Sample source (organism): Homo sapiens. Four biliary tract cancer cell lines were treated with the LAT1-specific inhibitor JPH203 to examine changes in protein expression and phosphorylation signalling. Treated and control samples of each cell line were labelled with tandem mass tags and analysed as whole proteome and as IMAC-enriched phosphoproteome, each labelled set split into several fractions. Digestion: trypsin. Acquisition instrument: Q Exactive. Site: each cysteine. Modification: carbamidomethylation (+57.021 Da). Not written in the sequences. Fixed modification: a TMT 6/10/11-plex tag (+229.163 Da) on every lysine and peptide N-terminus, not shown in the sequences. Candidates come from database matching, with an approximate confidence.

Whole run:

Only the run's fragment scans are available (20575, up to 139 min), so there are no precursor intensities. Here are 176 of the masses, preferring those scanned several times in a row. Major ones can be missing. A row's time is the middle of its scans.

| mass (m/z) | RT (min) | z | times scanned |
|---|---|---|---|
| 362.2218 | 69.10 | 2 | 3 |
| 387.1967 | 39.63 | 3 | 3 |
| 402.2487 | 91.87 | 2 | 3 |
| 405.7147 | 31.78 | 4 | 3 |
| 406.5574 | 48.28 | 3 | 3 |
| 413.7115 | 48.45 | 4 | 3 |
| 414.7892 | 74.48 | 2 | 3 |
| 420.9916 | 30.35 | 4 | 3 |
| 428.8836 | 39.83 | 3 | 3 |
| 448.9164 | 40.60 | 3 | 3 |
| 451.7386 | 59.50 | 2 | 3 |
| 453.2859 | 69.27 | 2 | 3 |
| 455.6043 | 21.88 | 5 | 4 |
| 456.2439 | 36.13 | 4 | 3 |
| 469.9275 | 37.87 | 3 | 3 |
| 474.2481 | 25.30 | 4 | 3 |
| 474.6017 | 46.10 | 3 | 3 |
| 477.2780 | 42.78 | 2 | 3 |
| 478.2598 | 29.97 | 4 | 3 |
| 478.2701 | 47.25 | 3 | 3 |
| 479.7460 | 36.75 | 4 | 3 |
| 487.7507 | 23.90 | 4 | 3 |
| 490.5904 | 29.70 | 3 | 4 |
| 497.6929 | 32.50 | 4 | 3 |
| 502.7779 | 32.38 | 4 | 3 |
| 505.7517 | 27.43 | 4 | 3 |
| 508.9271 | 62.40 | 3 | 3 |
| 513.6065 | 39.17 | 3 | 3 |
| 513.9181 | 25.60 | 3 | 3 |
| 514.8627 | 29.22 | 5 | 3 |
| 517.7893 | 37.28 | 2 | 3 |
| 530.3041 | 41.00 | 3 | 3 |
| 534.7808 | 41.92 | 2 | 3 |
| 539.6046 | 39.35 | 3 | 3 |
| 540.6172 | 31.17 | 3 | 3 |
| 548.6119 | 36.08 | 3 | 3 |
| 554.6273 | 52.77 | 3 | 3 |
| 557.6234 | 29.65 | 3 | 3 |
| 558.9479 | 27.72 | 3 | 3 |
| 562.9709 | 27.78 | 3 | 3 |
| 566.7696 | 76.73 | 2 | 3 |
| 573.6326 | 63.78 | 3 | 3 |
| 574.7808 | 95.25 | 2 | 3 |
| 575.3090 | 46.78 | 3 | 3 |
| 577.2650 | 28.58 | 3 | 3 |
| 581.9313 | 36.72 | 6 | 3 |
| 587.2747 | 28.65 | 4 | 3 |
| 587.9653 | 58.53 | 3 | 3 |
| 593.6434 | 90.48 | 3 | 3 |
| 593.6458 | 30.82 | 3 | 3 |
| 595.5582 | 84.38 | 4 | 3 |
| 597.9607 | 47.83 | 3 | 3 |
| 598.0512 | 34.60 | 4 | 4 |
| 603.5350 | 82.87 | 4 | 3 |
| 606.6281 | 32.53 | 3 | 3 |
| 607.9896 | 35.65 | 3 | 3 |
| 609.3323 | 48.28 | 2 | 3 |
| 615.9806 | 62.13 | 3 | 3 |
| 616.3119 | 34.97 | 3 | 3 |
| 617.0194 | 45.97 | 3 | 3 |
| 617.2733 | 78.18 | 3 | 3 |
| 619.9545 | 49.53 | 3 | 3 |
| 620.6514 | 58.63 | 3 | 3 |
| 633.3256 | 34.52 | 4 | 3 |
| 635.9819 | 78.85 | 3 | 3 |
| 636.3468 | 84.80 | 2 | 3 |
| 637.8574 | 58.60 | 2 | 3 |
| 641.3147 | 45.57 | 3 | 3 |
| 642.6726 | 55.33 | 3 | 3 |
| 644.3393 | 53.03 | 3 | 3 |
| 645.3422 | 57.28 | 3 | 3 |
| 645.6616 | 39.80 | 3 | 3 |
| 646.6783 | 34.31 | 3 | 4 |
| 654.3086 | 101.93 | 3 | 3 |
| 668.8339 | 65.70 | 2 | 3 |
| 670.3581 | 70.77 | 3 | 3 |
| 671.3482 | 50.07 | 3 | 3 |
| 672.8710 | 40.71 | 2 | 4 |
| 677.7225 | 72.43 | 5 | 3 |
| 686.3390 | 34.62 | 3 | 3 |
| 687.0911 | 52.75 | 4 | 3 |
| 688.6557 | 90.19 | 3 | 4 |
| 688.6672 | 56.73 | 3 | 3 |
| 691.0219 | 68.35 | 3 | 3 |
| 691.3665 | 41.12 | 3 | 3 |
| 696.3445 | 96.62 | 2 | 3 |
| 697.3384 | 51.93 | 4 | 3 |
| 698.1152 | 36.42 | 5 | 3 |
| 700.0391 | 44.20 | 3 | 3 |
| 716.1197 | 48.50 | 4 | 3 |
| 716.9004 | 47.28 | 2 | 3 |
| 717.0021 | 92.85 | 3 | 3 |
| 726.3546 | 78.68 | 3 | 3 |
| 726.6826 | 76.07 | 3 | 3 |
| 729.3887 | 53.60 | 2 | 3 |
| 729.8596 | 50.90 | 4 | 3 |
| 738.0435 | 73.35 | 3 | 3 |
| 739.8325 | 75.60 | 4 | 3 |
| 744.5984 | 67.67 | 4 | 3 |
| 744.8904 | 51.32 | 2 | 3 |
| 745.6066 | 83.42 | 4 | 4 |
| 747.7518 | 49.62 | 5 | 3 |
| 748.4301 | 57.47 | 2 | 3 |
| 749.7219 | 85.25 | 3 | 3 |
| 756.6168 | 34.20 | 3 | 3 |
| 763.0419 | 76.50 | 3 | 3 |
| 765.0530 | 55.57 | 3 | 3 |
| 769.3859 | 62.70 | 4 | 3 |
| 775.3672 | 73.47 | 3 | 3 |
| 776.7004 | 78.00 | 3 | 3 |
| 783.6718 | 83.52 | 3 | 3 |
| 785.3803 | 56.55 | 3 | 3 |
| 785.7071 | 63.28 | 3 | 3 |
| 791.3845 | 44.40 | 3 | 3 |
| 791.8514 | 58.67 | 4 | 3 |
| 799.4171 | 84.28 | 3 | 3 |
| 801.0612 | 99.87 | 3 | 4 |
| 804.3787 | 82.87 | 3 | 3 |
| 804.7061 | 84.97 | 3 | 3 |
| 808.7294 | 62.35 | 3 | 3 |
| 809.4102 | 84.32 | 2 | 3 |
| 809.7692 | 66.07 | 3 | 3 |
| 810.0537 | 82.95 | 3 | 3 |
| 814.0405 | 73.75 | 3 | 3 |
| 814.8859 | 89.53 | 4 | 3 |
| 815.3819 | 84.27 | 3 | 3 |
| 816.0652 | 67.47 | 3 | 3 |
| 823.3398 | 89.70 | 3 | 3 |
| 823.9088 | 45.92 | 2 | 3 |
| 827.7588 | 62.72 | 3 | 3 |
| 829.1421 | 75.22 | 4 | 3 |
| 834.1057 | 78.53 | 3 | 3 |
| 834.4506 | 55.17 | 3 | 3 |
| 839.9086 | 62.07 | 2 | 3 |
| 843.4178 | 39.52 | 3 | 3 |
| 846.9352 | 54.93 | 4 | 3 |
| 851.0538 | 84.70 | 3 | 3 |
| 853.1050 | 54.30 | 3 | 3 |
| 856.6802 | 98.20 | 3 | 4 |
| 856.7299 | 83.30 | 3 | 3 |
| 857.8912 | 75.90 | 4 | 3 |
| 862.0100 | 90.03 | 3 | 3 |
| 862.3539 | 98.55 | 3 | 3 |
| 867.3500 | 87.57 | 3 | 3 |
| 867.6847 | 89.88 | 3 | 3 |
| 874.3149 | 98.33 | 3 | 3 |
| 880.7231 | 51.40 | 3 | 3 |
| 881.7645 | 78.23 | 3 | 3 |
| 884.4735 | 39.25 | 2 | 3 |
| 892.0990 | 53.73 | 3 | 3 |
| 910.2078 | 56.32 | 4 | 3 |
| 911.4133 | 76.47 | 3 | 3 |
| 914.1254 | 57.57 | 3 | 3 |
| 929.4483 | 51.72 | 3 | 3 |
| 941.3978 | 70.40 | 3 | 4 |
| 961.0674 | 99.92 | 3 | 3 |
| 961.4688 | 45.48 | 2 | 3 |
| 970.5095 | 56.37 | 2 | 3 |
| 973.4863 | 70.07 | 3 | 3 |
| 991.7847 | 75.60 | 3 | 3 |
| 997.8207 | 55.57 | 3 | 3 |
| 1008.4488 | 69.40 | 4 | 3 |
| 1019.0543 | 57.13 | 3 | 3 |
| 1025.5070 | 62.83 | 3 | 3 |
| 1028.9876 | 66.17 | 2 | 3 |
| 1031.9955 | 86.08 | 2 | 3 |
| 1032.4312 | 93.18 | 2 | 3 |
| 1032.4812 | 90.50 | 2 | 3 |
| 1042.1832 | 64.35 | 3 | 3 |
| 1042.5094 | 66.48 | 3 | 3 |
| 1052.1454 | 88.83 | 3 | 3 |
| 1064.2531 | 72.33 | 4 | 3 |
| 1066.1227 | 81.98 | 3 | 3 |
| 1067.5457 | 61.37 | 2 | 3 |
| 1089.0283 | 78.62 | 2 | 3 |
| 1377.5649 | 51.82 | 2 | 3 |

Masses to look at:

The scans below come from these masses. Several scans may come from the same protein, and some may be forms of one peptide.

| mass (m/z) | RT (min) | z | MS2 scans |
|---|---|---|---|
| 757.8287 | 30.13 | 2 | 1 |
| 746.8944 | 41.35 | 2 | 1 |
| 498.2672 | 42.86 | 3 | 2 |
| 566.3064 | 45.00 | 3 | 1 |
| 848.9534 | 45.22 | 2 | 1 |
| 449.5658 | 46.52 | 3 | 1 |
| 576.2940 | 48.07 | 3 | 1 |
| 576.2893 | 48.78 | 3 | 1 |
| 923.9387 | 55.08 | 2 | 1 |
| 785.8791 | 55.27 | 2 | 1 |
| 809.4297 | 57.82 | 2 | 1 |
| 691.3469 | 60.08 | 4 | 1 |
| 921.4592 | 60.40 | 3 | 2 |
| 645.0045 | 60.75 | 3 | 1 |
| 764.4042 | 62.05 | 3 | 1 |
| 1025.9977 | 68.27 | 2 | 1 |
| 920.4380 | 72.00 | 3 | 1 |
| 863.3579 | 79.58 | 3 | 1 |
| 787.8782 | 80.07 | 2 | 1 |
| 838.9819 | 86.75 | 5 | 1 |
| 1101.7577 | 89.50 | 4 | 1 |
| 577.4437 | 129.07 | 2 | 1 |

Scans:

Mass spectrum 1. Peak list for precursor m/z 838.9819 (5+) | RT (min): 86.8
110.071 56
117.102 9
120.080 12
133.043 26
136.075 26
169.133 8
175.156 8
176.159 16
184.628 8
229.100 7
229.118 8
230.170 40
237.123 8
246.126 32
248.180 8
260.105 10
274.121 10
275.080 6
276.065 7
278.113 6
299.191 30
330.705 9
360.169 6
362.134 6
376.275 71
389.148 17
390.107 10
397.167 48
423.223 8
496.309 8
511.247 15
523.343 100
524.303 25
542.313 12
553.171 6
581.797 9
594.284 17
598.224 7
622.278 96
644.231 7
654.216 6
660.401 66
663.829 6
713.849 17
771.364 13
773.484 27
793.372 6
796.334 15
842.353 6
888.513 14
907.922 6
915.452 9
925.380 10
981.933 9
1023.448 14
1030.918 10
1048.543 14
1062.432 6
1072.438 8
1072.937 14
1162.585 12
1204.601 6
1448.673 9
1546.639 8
Proposed sequence: RSPQPPAEEDEDDFDDT(ph)LVAIDTYNCDLHFK - fair, 65% / RS(ph)PQPPAEEDEDDFDDTLVAIDTYNCDLHFK - speculative, 25%
The doubt is over which residue is modified.
Protein: Heterogeneous nuclear ribonucleoprotein U-like protein 1 (HNRNPUL1, Q9BUJ2)
Fragment annotation (first sequence): 376.28 is y1, 523.34 is y2, 660.40 is y3, 330.71 is y3(2+), 773.48 is y4, 888.51 is y5, 1048.54 is y6, 1162.59 is y7, 581.80 is y7(2+), 713.85 is y9(2+), 771.36 is y10(2+), 1448.67 is b11-17, 229.12 is int(ID), 275.08 is int(NC), 276.07 is int(CD), 278.11 is int(YN), 389.15 is int(CDL), 390.11 is int(NCD), 553.17 is int(YNCD), 110.07 is H immonium, 120.08 is F immonium, 133.04 is C(cam) immonium, 136.08 is Y immonium, 230.17 is intact tag

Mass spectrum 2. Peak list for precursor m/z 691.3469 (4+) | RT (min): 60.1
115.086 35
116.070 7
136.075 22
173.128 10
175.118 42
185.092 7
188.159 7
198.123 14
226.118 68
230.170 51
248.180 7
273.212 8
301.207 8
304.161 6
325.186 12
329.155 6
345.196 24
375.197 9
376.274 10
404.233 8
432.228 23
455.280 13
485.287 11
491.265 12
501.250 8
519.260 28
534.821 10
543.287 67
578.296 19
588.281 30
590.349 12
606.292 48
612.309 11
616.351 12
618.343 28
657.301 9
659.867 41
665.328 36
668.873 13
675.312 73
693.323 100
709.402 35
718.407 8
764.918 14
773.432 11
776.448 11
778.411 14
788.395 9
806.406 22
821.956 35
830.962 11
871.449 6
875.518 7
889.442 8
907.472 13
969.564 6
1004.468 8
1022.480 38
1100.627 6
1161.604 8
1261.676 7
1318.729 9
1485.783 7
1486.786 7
Proposed sequence: DSSSSLTDPQVSYVKS(ph)PAAER - firm, 99%
Protein: FERM, ARHGEF and pleckstrin domain-containing protein 2 (FARP2, O94887)
Fragment annotation: 175.12 is y1, 304.16 is y2, 375.20 is y3, 543.29 is y5, 345.20 is b1, 432.23 is b2, 519.26 is b3, 606.29 is b4, 693.32 is b5, 806.41 is b6, 1022.48 is b8, 612.31 is y6-98, 969.56 is y7-98, 485.29 is y7-98(2+), 534.82 is y8-98(2+), 616.35 is y9-98(2+), 1318.73 is y10-98, 659.87 is y10-98(2+), 709.40 is y11-98(2+), 773.43 is y12-98(2+), 821.96 is y13-98(2+), 501.25 is b3-18, 588.28 is b4-18, 675.31 is b5-18, 788.40 is b6-18, 889.44 is b7-18, 1004.47 is b8-18, 404.23 is a2, 491.27 is a3, 578.30 is a4, 665.33 is a5, 778.41 is a6, 198.12 is int(PQ-28), 226.12 is int(PQ), 325.19 is int(PQV), 136.08 is Y immonium, 230.17 is intact tag

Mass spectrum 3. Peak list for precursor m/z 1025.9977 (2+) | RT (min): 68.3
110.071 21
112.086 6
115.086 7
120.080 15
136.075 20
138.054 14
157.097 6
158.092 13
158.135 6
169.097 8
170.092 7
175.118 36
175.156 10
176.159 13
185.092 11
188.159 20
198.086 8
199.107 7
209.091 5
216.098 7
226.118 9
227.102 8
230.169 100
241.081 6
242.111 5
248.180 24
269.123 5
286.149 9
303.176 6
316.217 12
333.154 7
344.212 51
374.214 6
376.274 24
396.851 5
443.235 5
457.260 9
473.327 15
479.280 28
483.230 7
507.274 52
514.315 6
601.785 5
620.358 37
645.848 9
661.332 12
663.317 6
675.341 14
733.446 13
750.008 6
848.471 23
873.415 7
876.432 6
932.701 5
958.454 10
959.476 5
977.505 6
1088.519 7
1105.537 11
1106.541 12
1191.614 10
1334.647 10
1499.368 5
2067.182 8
Proposed sequence: NYILDQTNVYGS(ph)AQR - firm, 99%
Protein: Heterogeneous nuclear ribonucleoprotein U-like protein 1 (HNRNPUL1, Q9BUJ2)
Fragment annotation: 175.12 is y1, 303.18 is y2, 374.21 is y3, 344.21 is b1, 507.27 is b2, 620.36 is b3, 733.45 is b4, 848.47 is b5, 1191.61 is b8, 158.09 is y1-17, 286.15 is y2-17, 443.24 is y4-98, 663.32 is y6-98, 876.43 is y8-98, 1105.54 is y10-98, 316.22 is a1, 479.28 is a2, 112.09 is R-17 immonium, 136.08 is Y immonium, 230.17 is intact tag, 1106.54 is y10-98 M+1

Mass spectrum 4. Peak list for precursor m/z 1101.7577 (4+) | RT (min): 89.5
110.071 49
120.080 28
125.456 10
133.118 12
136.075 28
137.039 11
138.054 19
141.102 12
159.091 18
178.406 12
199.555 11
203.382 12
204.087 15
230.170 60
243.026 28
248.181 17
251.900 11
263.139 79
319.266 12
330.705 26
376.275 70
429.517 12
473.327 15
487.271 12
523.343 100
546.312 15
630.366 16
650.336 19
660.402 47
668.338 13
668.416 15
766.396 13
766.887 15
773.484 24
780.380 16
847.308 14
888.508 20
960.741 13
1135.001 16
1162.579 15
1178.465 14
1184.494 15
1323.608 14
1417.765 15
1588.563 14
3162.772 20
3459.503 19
Proposed sequence: RGRS(ph)PQPPAEEDEDDFDDTLVAIDTYNCDLHFK - good, 85%
Protein: Heterogeneous nuclear ribonucleoprotein U-like protein 1 (HNRNPUL1, Q9BUJ2)
Fragment annotation: 376.28 is y1, 523.34 is y2, 660.40 is y3, 330.71 is y3(2+), 773.48 is y4, 888.51 is y5, 1162.58 is y7, 1323.61 is y20(2+), 766.40 is b4, 668.42 is b4-98, 110.07 is H immonium, 120.08 is F immonium, 136.08 is Y immonium, 230.17 is intact tag

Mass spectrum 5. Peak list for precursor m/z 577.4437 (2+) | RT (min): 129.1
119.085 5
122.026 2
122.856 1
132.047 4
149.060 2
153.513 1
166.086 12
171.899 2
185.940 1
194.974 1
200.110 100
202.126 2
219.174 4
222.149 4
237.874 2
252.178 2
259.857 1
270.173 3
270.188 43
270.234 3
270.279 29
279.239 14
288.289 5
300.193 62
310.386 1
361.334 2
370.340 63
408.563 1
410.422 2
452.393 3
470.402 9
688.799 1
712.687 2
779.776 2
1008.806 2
Proposed sequence: none found

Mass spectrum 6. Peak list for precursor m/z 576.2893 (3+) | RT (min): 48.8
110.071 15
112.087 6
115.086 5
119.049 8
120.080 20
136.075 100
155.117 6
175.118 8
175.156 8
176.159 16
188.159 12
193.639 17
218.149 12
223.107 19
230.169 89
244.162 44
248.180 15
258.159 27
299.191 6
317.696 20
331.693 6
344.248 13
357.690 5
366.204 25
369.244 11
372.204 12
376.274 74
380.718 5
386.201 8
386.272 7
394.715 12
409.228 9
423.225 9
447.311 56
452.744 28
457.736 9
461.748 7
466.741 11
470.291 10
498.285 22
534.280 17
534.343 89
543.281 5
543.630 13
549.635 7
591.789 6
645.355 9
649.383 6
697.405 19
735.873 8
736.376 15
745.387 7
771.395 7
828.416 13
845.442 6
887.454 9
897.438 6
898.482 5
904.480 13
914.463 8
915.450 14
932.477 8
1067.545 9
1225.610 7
Proposed sequence: REFS(ph)GGSYSAK - firm, 99%
Protein: Serine/threonine-protein kinase MRCK alpha (CDC42BPA, Q5VT25)
Fragment annotation: 376.27 is y1, 447.31 is y2, 534.34 is y3, 697.41 is y4, 898.48 is y7, 386.27 is b1, 193.64 is b1(2+), 258.16 is b2(2+), 331.69 is b3(2+), 498.29 is b2-17, 645.36 is b3-17, 366.20 is b4-98(2+), 394.72 is b5-98(2+), 845.44 is b6-98, 423.23 is b6-98(2+), 932.48 is b7-98, 466.74 is b7-98(2+), 591.79 is b9-98(2+), 543.63 is parent-98(3+), 112.09 is R-17 immonium, 120.08 is F immonium, 136.08 is Y immonium, 230.17 is intact tag

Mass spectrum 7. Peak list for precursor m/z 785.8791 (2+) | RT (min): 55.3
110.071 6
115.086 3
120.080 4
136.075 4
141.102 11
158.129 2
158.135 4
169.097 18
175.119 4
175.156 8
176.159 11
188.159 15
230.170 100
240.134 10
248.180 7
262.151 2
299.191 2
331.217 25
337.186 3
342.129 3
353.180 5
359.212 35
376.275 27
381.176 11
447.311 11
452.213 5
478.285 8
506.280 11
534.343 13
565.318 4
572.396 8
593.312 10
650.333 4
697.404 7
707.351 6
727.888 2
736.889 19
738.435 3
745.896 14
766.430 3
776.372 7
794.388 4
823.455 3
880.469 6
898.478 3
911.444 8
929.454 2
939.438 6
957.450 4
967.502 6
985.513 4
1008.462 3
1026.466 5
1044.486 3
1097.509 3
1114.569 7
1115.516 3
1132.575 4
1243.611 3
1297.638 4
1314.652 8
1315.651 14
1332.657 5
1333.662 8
Against scan 6, this peptide measures about 156.10 Da lighter. Shared peaks include scan 6's y1, y2, y3 and y4.
Proposed sequence: EFSGGS(ph)YSAK - good, 95%
Protein: Serine/threonine-protein kinase MRCK alpha (CDC42BPA, Q5VT25)
Fragment annotation: 376.28 is y1, 447.31 is y2, 534.34 is y3, 697.40 is y4, 359.21 is b1, 506.28 is b2, 593.31 is b3, 650.33 is b4, 707.35 is b5, 766.43 is y5-98, 823.46 is y6-98, 452.21 is y6-18(2+), 880.47 is y7-98, 967.50 is y8-98, 1114.57 is y9-98, 776.37 is b6-98, 939.44 is b7-98, 1026.47 is b8-98, 1097.51 is b9-98, 331.22 is a1, 478.29 is a2, 565.32 is a3, 736.89 is parent-98(2+), 120.08 is F immonium, 136.08 is Y immonium, 230.17 is intact tag

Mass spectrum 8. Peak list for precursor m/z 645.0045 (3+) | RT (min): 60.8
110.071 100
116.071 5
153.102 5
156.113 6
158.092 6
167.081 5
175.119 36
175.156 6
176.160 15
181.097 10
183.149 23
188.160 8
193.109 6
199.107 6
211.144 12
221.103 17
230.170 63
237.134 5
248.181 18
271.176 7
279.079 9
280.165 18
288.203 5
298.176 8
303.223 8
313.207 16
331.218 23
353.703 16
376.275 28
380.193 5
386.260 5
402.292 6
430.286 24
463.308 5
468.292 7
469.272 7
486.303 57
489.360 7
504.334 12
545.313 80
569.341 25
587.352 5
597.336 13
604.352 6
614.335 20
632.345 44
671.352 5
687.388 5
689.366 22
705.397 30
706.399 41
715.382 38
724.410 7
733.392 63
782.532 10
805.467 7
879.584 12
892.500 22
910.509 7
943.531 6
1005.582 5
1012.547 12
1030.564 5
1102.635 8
Proposed sequence: TVDSTPLSVHT(ph)PTLR - firm, 99%
Protein: Serine/threonine-protein kinase MRCK alpha (CDC42BPA, Q5VT25)
Fragment annotation: 175.12 is y1, 288.20 is y2, 486.30 is y4, 331.22 is b1, 430.29 is b2, 545.31 is b3, 632.35 is b4, 733.39 is b5, 943.53 is b7, 1030.56 is b8, 158.09 is y1-17, 271.18 is y2-17, 468.29 is y4-18, 469.27 is y4-17, 569.34 is y5-98, 706.40 is y6-98, 353.70 is y6-98(2+), 805.47 is y7-98, 892.50 is y8-98, 1005.58 is y9-98, 1102.64 is y10-98, 614.34 is b4-18, 715.38 is b5-18, 1012.55 is b8-18, 303.22 is a1, 402.29 is a2, 604.35 is a4, 705.40 is a5, 181.10 is int(TP-18), 183.15 is int(PL-28), 199.11 is int(TP), 211.14 is int(PL), 237.13 is int(VH), 280.17 is int(PLS-18), 298.18 is int(PLS), 110.07 is H immonium, 230.17 is intact tag

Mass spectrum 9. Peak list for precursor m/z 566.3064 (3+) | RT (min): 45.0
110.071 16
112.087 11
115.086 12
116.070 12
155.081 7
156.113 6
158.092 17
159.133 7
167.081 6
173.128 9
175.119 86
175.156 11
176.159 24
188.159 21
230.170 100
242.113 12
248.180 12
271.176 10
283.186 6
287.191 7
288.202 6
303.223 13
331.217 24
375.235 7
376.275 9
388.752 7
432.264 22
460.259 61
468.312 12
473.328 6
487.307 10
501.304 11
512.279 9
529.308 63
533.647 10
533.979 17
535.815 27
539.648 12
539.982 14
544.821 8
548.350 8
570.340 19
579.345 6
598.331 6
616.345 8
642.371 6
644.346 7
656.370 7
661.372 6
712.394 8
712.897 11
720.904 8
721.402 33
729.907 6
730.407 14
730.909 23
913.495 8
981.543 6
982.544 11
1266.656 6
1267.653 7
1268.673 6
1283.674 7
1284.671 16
Proposed sequence: TEPSKS(ph)PGSLR - firm, 98%
Protein: Transcription factor 20 (TCF20, Q9UGU0)
Fragment annotation: 175.12 is y1, 288.20 is y2, 375.24 is y3, 529.31 is y5, 331.22 is b1, 460.26 is b2, 644.35 is b4, 501.30 is b5(2+), 158.09 is y1-17, 271.18 is y2-17, 512.28 is y5-17, 598.33 is y6-98, 570.34 is y9-98(2+), 535.82 is b6-98(2+), 656.37 is b9-98(2+), 303.22 is a1, 616.35 is a4, 533.65 is parent-98(3+), 155.08 is int(PG), 242.11 is int(PGS), 112.09 is R-17 immonium, 230.17 is intact tag, 533.98 is parent-98(3+) M+1

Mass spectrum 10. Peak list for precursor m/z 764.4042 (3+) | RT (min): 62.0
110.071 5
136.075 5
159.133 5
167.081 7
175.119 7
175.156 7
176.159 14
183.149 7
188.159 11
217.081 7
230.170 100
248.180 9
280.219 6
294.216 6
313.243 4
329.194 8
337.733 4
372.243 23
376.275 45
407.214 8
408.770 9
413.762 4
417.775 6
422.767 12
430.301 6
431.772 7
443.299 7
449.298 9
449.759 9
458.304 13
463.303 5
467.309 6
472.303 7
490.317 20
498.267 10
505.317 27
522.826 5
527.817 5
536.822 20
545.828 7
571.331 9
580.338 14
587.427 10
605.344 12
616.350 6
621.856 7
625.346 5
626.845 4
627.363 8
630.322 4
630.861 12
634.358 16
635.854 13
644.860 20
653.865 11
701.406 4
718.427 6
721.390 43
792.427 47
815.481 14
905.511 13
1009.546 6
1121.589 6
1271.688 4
Proposed sequence: KSS(ph)TVESEIASEEK - good, 90%
Protein: Zinc finger and BTB domain-containing protein 1 (ZBTB1, Q9Y2K1)
Fragment annotation: 376.28 is y1, 505.32 is y2, 634.36 is y3, 721.39 is y4, 792.43 is y5, 905.51 is y6, 1121.59 is y8, 587.43 is b1, 294.22 is b1(2+), 337.73 is b2(2+), 616.35 is y3-18, 372.24 is b3-98(2+), 422.77 is b4-98(2+), 472.30 is b5-98(2+), 536.82 is b6-98(2+), 580.34 is b7-98(2+), 644.86 is b8-98(2+), 701.41 is b9-98(2+), 217.08 is int(ES), 230.17 is intact tag

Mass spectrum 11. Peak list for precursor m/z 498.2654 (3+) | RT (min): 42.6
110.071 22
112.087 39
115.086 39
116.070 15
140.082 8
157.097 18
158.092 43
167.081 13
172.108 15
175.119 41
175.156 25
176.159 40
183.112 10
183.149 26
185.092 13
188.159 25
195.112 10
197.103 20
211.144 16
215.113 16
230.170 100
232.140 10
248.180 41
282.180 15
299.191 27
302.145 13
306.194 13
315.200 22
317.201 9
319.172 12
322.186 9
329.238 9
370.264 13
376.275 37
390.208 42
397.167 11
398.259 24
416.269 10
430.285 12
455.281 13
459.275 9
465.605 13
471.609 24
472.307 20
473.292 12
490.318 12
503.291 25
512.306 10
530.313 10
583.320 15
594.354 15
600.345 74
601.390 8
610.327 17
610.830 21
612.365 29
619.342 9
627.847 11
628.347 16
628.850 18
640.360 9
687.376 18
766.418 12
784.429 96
Proposed sequence: S(ph)VGRPSPLASGR - fair, 70% / SVGRPS(ph)PLASGR - speculative, 30%
The doubt is over which residue is modified.
Protein: USP6 N-terminal-like protein (USP6NL, Q92738)
Fragment annotation (first sequence): 175.12 is y1, 232.14 is y2, 319.17 is y3, 390.21 is y4, 503.29 is y5, 600.35 is y6, 687.38 is y7, 784.43 is y8, 397.17 is b1, 158.09 is y1-17, 215.11 is y2-17, 302.15 is y3-17, 583.32 is y6-17, 766.42 is y8-18, 398.26 is b2-98, 455.28 is b3-98, 306.19 is b4-98(2+), 465.61 is parent-98(3+), 282.18 is int(PLA), 112.09 is R-17 immonium, 230.17 is intact tag

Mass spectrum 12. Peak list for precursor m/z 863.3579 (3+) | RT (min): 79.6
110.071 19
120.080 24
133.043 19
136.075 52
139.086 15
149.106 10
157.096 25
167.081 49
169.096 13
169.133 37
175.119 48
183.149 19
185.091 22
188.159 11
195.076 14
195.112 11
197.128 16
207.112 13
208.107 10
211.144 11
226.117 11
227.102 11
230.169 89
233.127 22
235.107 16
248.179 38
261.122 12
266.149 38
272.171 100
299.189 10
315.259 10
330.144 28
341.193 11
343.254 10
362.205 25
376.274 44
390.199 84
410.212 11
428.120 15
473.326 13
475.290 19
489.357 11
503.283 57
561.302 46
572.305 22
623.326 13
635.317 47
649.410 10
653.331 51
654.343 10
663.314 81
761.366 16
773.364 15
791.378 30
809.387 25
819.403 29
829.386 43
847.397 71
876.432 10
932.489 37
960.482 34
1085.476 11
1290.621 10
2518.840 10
Proposed sequence: CICPSLPY(ph)SPVSS(ph)PQSS(ph)PR - speculative, 30% / CICPSLPYS(ph)PVSS(ph)PQSS(ph)PR - speculative, 20% / CICPSLPYSPVS(ph)S(ph)PQSS(ph)PR - speculative, 15% / CICPSLPY(ph)SPVS(ph)SPQSS(ph)PR - speculative, 5%
The doubt is over which residue is modified.
Protein: Calcium/calmodulin-dependent protein kinase kinase 2 (CAMKK2, Q96RR4), if the peptide is right
Fragment annotation (first sequence): 175.12 is y1, 272.17 is y2, 390.20 is b1, 503.28 is b2, 663.31 is b3, 847.40 is b5, 960.48 is b6, 341.19 is y3-98, 653.33 is y6-98, 829.39 is b5-18, 362.21 is a1, 475.29 is a2, 635.32 is a3, 819.40 is a5, 932.49 is a6, 157.10 is int(PS-28), 167.08 is int(PS-18), 169.13 is int(PV-28), 183.15 is int(LP-28), 185.09 is int(PS), 197.13 is int(PV), 211.14 is int(LP), 226.12 is int(PQ), 428.12 is int(PY(ph)S), 133.04 is C(cam) immonium, 136.08 is Y immonium, 230.17 is intact tag

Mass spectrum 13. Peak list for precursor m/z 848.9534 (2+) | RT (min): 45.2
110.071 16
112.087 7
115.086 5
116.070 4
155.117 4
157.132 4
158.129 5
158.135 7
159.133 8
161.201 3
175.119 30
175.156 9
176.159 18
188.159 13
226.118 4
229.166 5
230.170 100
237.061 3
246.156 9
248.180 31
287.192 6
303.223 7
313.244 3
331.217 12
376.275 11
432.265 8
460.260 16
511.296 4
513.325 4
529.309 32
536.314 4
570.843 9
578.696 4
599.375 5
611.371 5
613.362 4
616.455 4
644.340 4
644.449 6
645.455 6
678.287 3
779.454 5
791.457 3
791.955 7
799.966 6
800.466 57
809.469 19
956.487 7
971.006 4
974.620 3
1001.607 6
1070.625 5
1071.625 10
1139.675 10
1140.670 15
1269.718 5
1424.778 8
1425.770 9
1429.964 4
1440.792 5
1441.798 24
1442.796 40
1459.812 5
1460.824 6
The same neutral mass as scan 9, in a different charge state and at about the same time. The peaks in common include scan 9's b1, b2, b4, y1 and y5.
Proposed sequence: TEPSKS(ph)PGSLR - firm, 99%
Protein: Transcription factor 20 (TCF20, Q9UGU0)
Fragment annotation: 175.12 is y1, 529.31 is y5, 331.22 is b1, 460.26 is b2, 644.34 is b4, 1001.61 is b5, 511.30 is y5-18, 1139.68 is y9-98, 1070.63 is b6-98, 303.22 is a1, 799.97 is parent-98(2+), 112.09 is R-17 immonium, 230.17 is intact tag

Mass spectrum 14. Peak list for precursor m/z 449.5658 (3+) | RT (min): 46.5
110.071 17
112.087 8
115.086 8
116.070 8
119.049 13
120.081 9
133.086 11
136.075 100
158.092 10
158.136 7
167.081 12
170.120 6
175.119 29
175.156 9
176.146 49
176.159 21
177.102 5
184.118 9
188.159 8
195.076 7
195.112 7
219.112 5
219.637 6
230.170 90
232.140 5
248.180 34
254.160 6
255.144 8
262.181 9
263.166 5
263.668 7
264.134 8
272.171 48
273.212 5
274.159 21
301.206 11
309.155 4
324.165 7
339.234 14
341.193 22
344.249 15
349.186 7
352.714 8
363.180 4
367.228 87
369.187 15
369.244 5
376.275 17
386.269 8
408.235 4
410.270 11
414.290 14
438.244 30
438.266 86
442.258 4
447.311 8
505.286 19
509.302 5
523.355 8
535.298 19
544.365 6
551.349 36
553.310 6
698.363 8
Proposed sequence: HALYPPS(ph)PR - firm, 99%
Protein: USP6 N-terminal-like protein (USP6NL, Q92738)
Fragment annotation: 175.12 is y1, 272.17 is y2, 367.23 is b1, 184.12 is b1(2+), 438.27 is b2, 219.64 is b2(2+), 551.35 is b3, 158.09 is y1-17, 254.16 is y2-18, 255.14 is y2-17, 341.19 is y3-98, 438.24 is y4-98, 535.30 is y5-98, 698.36 is y6-98, 339.23 is a1, 410.27 is a2, 523.36 is a3, 195.11 is int(PP), 110.07 is H immonium, 112.09 is R-17 immonium, 136.08 is Y immonium, 230.17 is intact tag

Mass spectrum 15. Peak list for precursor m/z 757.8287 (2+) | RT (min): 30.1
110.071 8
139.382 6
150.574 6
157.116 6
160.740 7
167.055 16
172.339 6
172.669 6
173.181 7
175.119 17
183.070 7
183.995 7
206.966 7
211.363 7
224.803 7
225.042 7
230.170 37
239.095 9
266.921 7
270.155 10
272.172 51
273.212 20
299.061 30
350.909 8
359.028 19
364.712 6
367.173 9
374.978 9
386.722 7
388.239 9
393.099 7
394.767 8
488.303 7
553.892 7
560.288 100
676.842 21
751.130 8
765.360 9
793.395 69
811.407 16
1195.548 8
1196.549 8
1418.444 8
Proposed sequence: ASGDPGASGM(ox)S(ph)PR - fair, 80% / ASGDPGAS(ph)GM(ox)SPR - speculative, 10%
The doubt is over which residue is modified.
Protein: Putative RNA-binding protein 15B (RBM15B, Q8NDT2)
Fragment annotation (first sequence): 175.12 is y1, 272.17 is y2, 388.24 is b2, 560.29 is b4, 273.21 is a1, 230.17 is intact tag

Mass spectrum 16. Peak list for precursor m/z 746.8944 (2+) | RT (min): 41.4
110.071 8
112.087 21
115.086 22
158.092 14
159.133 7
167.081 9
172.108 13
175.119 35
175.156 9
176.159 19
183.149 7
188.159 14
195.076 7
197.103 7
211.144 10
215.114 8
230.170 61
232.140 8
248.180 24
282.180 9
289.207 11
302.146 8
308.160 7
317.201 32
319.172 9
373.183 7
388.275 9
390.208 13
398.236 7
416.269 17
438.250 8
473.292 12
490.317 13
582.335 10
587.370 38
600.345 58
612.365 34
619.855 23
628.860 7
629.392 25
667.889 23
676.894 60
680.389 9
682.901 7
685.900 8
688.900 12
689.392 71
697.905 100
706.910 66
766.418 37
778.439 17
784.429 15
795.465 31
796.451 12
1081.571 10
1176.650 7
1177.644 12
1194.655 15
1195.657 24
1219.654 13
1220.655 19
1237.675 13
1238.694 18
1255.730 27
Proposed sequence: SVGRPS(ph)PLASGR - firm, 99%
Protein: USP6 N-terminal-like protein (USP6NL, Q92738)
Fragment annotation: 175.12 is y1, 232.14 is y2, 319.17 is y3, 390.21 is y4, 600.35 is y6, 317.20 is b1, 416.27 is b2, 473.29 is b3, 629.39 is b4, 158.09 is y1-17, 215.11 is y2-17, 302.15 is y3-17, 373.18 is y4-17, 582.34 is y6-18, 766.42 is y8-98, 612.37 is b4-17, 795.47 is b6-98, 398.24 is b6-98(2+), 289.21 is a1, 388.28 is a2, 697.91 is parent-98(2+), 282.18 is int(PLA), 112.09 is R-17 immonium, 230.17 is intact tag

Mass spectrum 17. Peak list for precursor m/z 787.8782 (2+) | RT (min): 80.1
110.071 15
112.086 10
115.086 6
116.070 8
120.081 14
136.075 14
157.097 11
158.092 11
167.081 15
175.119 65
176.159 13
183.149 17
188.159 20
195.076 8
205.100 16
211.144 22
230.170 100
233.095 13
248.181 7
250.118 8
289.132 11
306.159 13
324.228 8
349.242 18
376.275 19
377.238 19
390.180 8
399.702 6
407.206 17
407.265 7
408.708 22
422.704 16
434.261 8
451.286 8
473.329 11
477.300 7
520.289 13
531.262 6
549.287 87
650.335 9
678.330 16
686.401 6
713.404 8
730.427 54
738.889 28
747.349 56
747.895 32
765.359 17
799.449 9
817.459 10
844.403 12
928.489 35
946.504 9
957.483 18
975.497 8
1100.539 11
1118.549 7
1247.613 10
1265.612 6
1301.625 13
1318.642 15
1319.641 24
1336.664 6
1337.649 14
Proposed sequence: FGDES(ph)PLLTMR - firm, 99%
Protein: BTB/POZ domain-containing protein 7 (BTBD7, Q9P203)
Fragment annotation: 175.12 is y1, 306.16 is y2, 407.21 is y3, 520.29 is y4, 730.43 is y6, 377.24 is b1, 434.26 is b2, 549.29 is b3, 678.33 is b4, 158.09 is y1-17, 289.13 is y2-17, 390.18 is y3-17, 713.40 is y6-17, 799.45 is y7-98, 928.49 is y8-98, 1100.54 is y10-98, 747.35 is b5-98, 844.40 is b6-98, 957.48 is b7-98, 349.24 is a1, 650.34 is a4, 738.89 is parent-98(2+), 183.15 is int(PL-28), 205.10 is int(TM-28), 211.14 is int(PL), 233.10 is int(TM), 324.23 is int(PLL), 112.09 is R-17 immonium, 120.08 is F immonium, 230.17 is intact tag

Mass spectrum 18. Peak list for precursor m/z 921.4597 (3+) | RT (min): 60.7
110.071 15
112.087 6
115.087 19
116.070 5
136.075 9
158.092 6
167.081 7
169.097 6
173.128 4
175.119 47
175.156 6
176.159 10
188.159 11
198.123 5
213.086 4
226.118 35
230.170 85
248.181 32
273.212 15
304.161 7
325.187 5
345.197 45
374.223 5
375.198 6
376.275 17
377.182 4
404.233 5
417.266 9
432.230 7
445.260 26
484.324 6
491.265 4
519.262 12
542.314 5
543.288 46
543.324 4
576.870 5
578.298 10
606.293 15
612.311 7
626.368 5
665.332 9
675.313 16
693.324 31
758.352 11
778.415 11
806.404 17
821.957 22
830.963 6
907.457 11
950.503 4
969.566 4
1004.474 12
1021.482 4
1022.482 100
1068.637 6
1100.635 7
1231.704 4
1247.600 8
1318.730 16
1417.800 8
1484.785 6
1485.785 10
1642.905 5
The same neutral mass as scan 2, in a different charge state. Shared peaks include that scan's b4, b5, b6, b8, y1, y2, y3 and y5.
Proposed sequence: DSSSSLTDPQVSYVKS(ph)PAAER - firm, 99%
Protein: FERM, ARHGEF and pleckstrin domain-containing protein 2 (FARP2, O94887)
Fragment annotation: 175.12 is y1, 304.16 is y2, 375.20 is y3, 543.29 is y5, 345.20 is b1, 432.23 is b2, 519.26 is b3, 606.29 is b4, 693.32 is b5, 806.40 is b6, 907.46 is b7, 1022.48 is b8, 1247.60 is b10, 158.09 is y1-17, 612.31 is y6-98, 969.57 is y7-98, 1068.64 is y8-98, 1231.70 is y9-98, 1318.73 is y10-98, 1417.80 is y11-98, 1642.91 is y13-98, 821.96 is y13-98(2+), 675.31 is b5-18, 1004.47 is b8-18, 404.23 is a2, 491.27 is a3, 578.30 is a4, 665.33 is a5, 778.42 is a6, 169.10 is int(PA), 198.12 is int(PQ-28), 213.09 is int(DP), 226.12 is int(PQ), 325.19 is int(PQV), 112.09 is R-17 immonium, 136.08 is Y immonium, 230.17 is intact tag

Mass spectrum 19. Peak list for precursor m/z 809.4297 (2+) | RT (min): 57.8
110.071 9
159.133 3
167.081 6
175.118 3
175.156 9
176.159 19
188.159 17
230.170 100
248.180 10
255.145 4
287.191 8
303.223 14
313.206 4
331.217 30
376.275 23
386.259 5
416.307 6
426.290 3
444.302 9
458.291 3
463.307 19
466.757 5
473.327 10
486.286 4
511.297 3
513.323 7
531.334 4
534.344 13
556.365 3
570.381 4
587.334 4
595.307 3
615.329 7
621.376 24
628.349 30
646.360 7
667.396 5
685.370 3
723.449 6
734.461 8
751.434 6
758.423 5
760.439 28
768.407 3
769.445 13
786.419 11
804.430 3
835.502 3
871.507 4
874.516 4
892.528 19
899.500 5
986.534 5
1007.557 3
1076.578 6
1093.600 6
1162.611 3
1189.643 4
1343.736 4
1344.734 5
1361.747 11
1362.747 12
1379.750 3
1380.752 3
Proposed sequence: TIS(ph)DGTISASK - good, 95%
Protein: Formin-binding protein 1-like (FNBP1L, Q5T0N5)
Fragment annotation: 376.28 is y1, 463.31 is y2, 534.34 is y3, 621.38 is y4, 734.46 is y5, 835.50 is y6, 892.53 is y7, 1007.56 is y8, 331.22 is b1, 444.30 is b2, 874.52 is y7-18, 1076.58 is y9-98, 426.29 is b2-18, 513.32 is b3-98, 628.35 is b4-98, 685.37 is b5-98, 786.42 is b6-98, 899.50 is b7-98, 986.53 is b8-98, 303.22 is a1, 416.31 is a2, 760.44 is parent-98(2+), 230.17 is intact tag

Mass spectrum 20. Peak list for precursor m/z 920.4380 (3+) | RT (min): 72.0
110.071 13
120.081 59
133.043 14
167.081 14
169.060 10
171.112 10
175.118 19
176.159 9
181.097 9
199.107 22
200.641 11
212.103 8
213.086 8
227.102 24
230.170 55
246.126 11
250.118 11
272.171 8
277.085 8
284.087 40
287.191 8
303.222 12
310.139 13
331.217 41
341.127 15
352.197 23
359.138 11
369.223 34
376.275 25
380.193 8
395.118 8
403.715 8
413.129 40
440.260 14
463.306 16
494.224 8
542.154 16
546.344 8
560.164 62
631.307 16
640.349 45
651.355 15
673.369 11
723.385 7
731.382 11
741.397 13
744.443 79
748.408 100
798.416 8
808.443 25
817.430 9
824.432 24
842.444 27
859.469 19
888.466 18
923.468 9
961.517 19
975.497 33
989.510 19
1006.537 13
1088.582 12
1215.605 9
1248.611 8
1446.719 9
Proposed sequence: TPPDTTFPEPTCLSAS(ph)PPNAPPR - firm, 98%
Protein: Rho GTPase-activating protein 10 (ARHGAP10, A1A4S6)
Fragment annotation: 175.12 is y1, 272.17 is y2, 369.22 is y3, 440.26 is y4, 651.36 is y6, 748.41 is y7, 331.22 is b1, 640.35 is b4, 741.40 is b5, 842.44 is b6, 989.51 is b7, 1215.61 is b9, 352.20 is y3-17, 731.38 is y7-17, 817.43 is y8-98, 888.47 is y9-98, 975.50 is y10-98, 1088.58 is y11-98, 1248.61 is y12-98, 1446.72 is y14-98, 723.39 is b5-18, 824.43 is b6-18, 303.22 is a1, 961.52 is a7, 171.11 is int(PT-28), 181.10 is int(PT-18), 199.11 is int(PT), 212.10 is int(PN), 213.09 is int(PD), 227.10 is int(PE), 310.14 is int(PPD), 341.13 is int(PTC-18), 359.14 is int(PTC), 380.19 is int(PPNA), 120.08 is F immonium, 133.04 is C(cam) immonium, 230.17 is intact tag

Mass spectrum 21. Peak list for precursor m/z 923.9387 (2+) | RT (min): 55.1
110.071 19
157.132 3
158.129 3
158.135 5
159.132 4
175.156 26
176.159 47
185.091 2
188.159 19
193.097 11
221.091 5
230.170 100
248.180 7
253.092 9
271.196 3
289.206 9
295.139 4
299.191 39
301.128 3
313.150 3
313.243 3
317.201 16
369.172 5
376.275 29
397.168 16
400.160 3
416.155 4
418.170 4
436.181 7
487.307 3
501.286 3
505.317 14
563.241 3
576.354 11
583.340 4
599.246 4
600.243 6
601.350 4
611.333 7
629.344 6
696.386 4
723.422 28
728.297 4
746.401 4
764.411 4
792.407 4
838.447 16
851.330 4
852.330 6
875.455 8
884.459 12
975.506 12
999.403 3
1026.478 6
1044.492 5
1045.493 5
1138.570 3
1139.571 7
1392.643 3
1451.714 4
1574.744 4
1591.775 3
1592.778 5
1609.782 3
Proposed sequence: S(ph)PSQYHDFAEK - firm, 98%
Protein: Transcription factor 20 (TCF20, Q9UGU0)
Fragment annotation: 376.28 is y1, 505.32 is y2, 576.35 is y3, 723.42 is y4, 838.45 is y5, 975.51 is y6, 1138.57 is y7, 397.17 is b1, 487.31 is y2-18, 563.24 is b3-18, 611.33 is b4-98, 1026.48 is b7-98, 369.17 is a1, 295.14 is int(PSQ-18), 313.15 is int(PSQ), 400.16 is int(HDF), 416.16 is int(YHD), 728.30 is int(PSQYHD), 110.07 is H immonium, 230.17 is intact tag

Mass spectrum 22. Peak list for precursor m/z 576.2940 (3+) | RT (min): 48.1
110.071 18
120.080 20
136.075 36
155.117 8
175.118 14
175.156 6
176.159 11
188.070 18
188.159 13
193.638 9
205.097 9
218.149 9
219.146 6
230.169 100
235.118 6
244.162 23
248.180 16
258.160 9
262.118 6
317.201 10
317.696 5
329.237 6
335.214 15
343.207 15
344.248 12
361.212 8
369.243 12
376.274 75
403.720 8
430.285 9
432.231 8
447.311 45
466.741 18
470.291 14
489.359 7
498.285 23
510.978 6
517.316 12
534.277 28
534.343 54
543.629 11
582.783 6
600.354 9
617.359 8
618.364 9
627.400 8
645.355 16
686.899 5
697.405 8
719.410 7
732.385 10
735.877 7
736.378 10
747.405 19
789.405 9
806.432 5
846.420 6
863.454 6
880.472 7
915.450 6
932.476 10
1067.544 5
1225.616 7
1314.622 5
The same precursor as scan 6. A modification may sit on another residue here, which would move the fragments between the two sites. Recurring here: that scan's b1(2+), b2(2+), y1, y2, y3 and y4.
Proposed sequence: REFSGGS(ph)YSAK - good, 90%
Protein: Serine/threonine-protein kinase MRCK alpha (CDC42BPA, Q5VT25)
Fragment annotation: 376.27 is y1, 447.31 is y2, 534.34 is y3, 697.41 is y4, 193.64 is b1(2+), 258.16 is b2(2+), 806.43 is b5, 403.72 is b5(2+), 863.45 is b6, 432.23 is b6(2+), 430.29 is y2-17, 517.32 is y3-17, 880.47 is y7-98, 498.29 is b2-17, 645.36 is b3-17, 732.39 is b4-17, 789.41 is b5-17, 846.42 is b6-17, 932.48 is b7-98, 466.74 is b7-98(2+), 543.63 is parent-98(3+), 120.08 is F immonium, 136.08 is Y immonium, 230.17 is intact tag

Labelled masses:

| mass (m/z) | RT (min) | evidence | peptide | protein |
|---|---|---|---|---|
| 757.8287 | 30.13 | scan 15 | ASGDPGASGM(ox)S(ph)PR (site uncertain) | RBM15B |
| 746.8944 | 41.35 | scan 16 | SVGRPS(ph)PLASGR | USP6NL |
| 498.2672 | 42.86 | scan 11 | S(ph)VGRPSPLASGR (site uncertain) | USP6NL |
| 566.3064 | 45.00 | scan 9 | TEPSKS(ph)PGSLR | TCF20 |
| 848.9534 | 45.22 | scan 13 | TEPSKS(ph)PGSLR | TCF20 |
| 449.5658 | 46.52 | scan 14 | HALYPPS(ph)PR | USP6NL |
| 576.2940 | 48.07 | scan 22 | REFSGGS(ph)YSAK | CDC42BPA |
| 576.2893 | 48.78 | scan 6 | REFS(ph)GGSYSAK | CDC42BPA |
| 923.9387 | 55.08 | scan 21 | S(ph)PSQYHDFAEK | TCF20 |
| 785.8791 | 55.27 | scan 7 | EFSGGS(ph)YSAK | CDC42BPA |
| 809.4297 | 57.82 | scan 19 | TIS(ph)DGTISASK | FNBP1L |
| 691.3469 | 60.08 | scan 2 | DSSSSLTDPQVSYVKS(ph)PAAER | FARP2 |
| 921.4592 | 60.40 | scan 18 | DSSSSLTDPQVSYVKS(ph)PAAER | FARP2 |
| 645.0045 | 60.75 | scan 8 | TVDSTPLSVHT(ph)PTLR | CDC42BPA |
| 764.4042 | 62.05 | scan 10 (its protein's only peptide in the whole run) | KSS(ph)TVESEIASEEK | ZBTB1 (rests on one peptide) |
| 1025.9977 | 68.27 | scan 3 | NYILDQTNVYGS(ph)AQR | HNRNPUL1 |
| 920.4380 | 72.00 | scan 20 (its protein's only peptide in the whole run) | TPPDTTFPEPTCLSAS(ph)PPNAPPR | ARHGAP10 (rests on one peptide) |
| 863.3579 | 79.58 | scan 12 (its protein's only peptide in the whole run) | CICPSLPY(ph)SPVSS(ph)PQSS(ph)PR (only a guess) | CAMKK2, if the peptide is right (rests on one peptide) |
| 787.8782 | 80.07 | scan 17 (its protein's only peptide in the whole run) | FGDES(ph)PLLTMR | BTBD7 (rests on one peptide) |
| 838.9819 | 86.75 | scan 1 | RSPQPPAEEDEDDFDDT(ph)LVAIDTYNCDLHFK (site uncertain) | HNRNPUL1 |
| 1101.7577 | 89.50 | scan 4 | RGRS(ph)PQPPAEEDEDDFDDTLVAIDTYNCDLHFK | HNRNPUL1 |
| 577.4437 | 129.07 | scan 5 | unknown | - |

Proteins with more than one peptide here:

- Scans 1, 3 and 4: 3 peptides of Heterogeneous nuclear ribonucleoprotein U-like protein 1 (HNRNPUL1, Q9BUJ2). These scans cover residues 191-223 and 501-515 of its 856 residues.
- Scans 6, 7, 8 and 22: 3 peptides of Serine/threonine-protein kinase MRCK alpha (CDC42BPA, Q5VT25). These scans cover residues 982-996 and 1648-1658 of its 1732 residues.
- Scans 9, 13 and 21: 2 peptides of Transcription factor 20 (TCF20, Q9UGU0). These scans cover residues 696-706 and 1005-1015 of its 1960 residues.
- Scans 11, 14 and 16: 2 peptides of USP6 N-terminal-like protein (USP6NL, Q92738). These scans cover residues 391-402 and 579-587 of its 828 residues.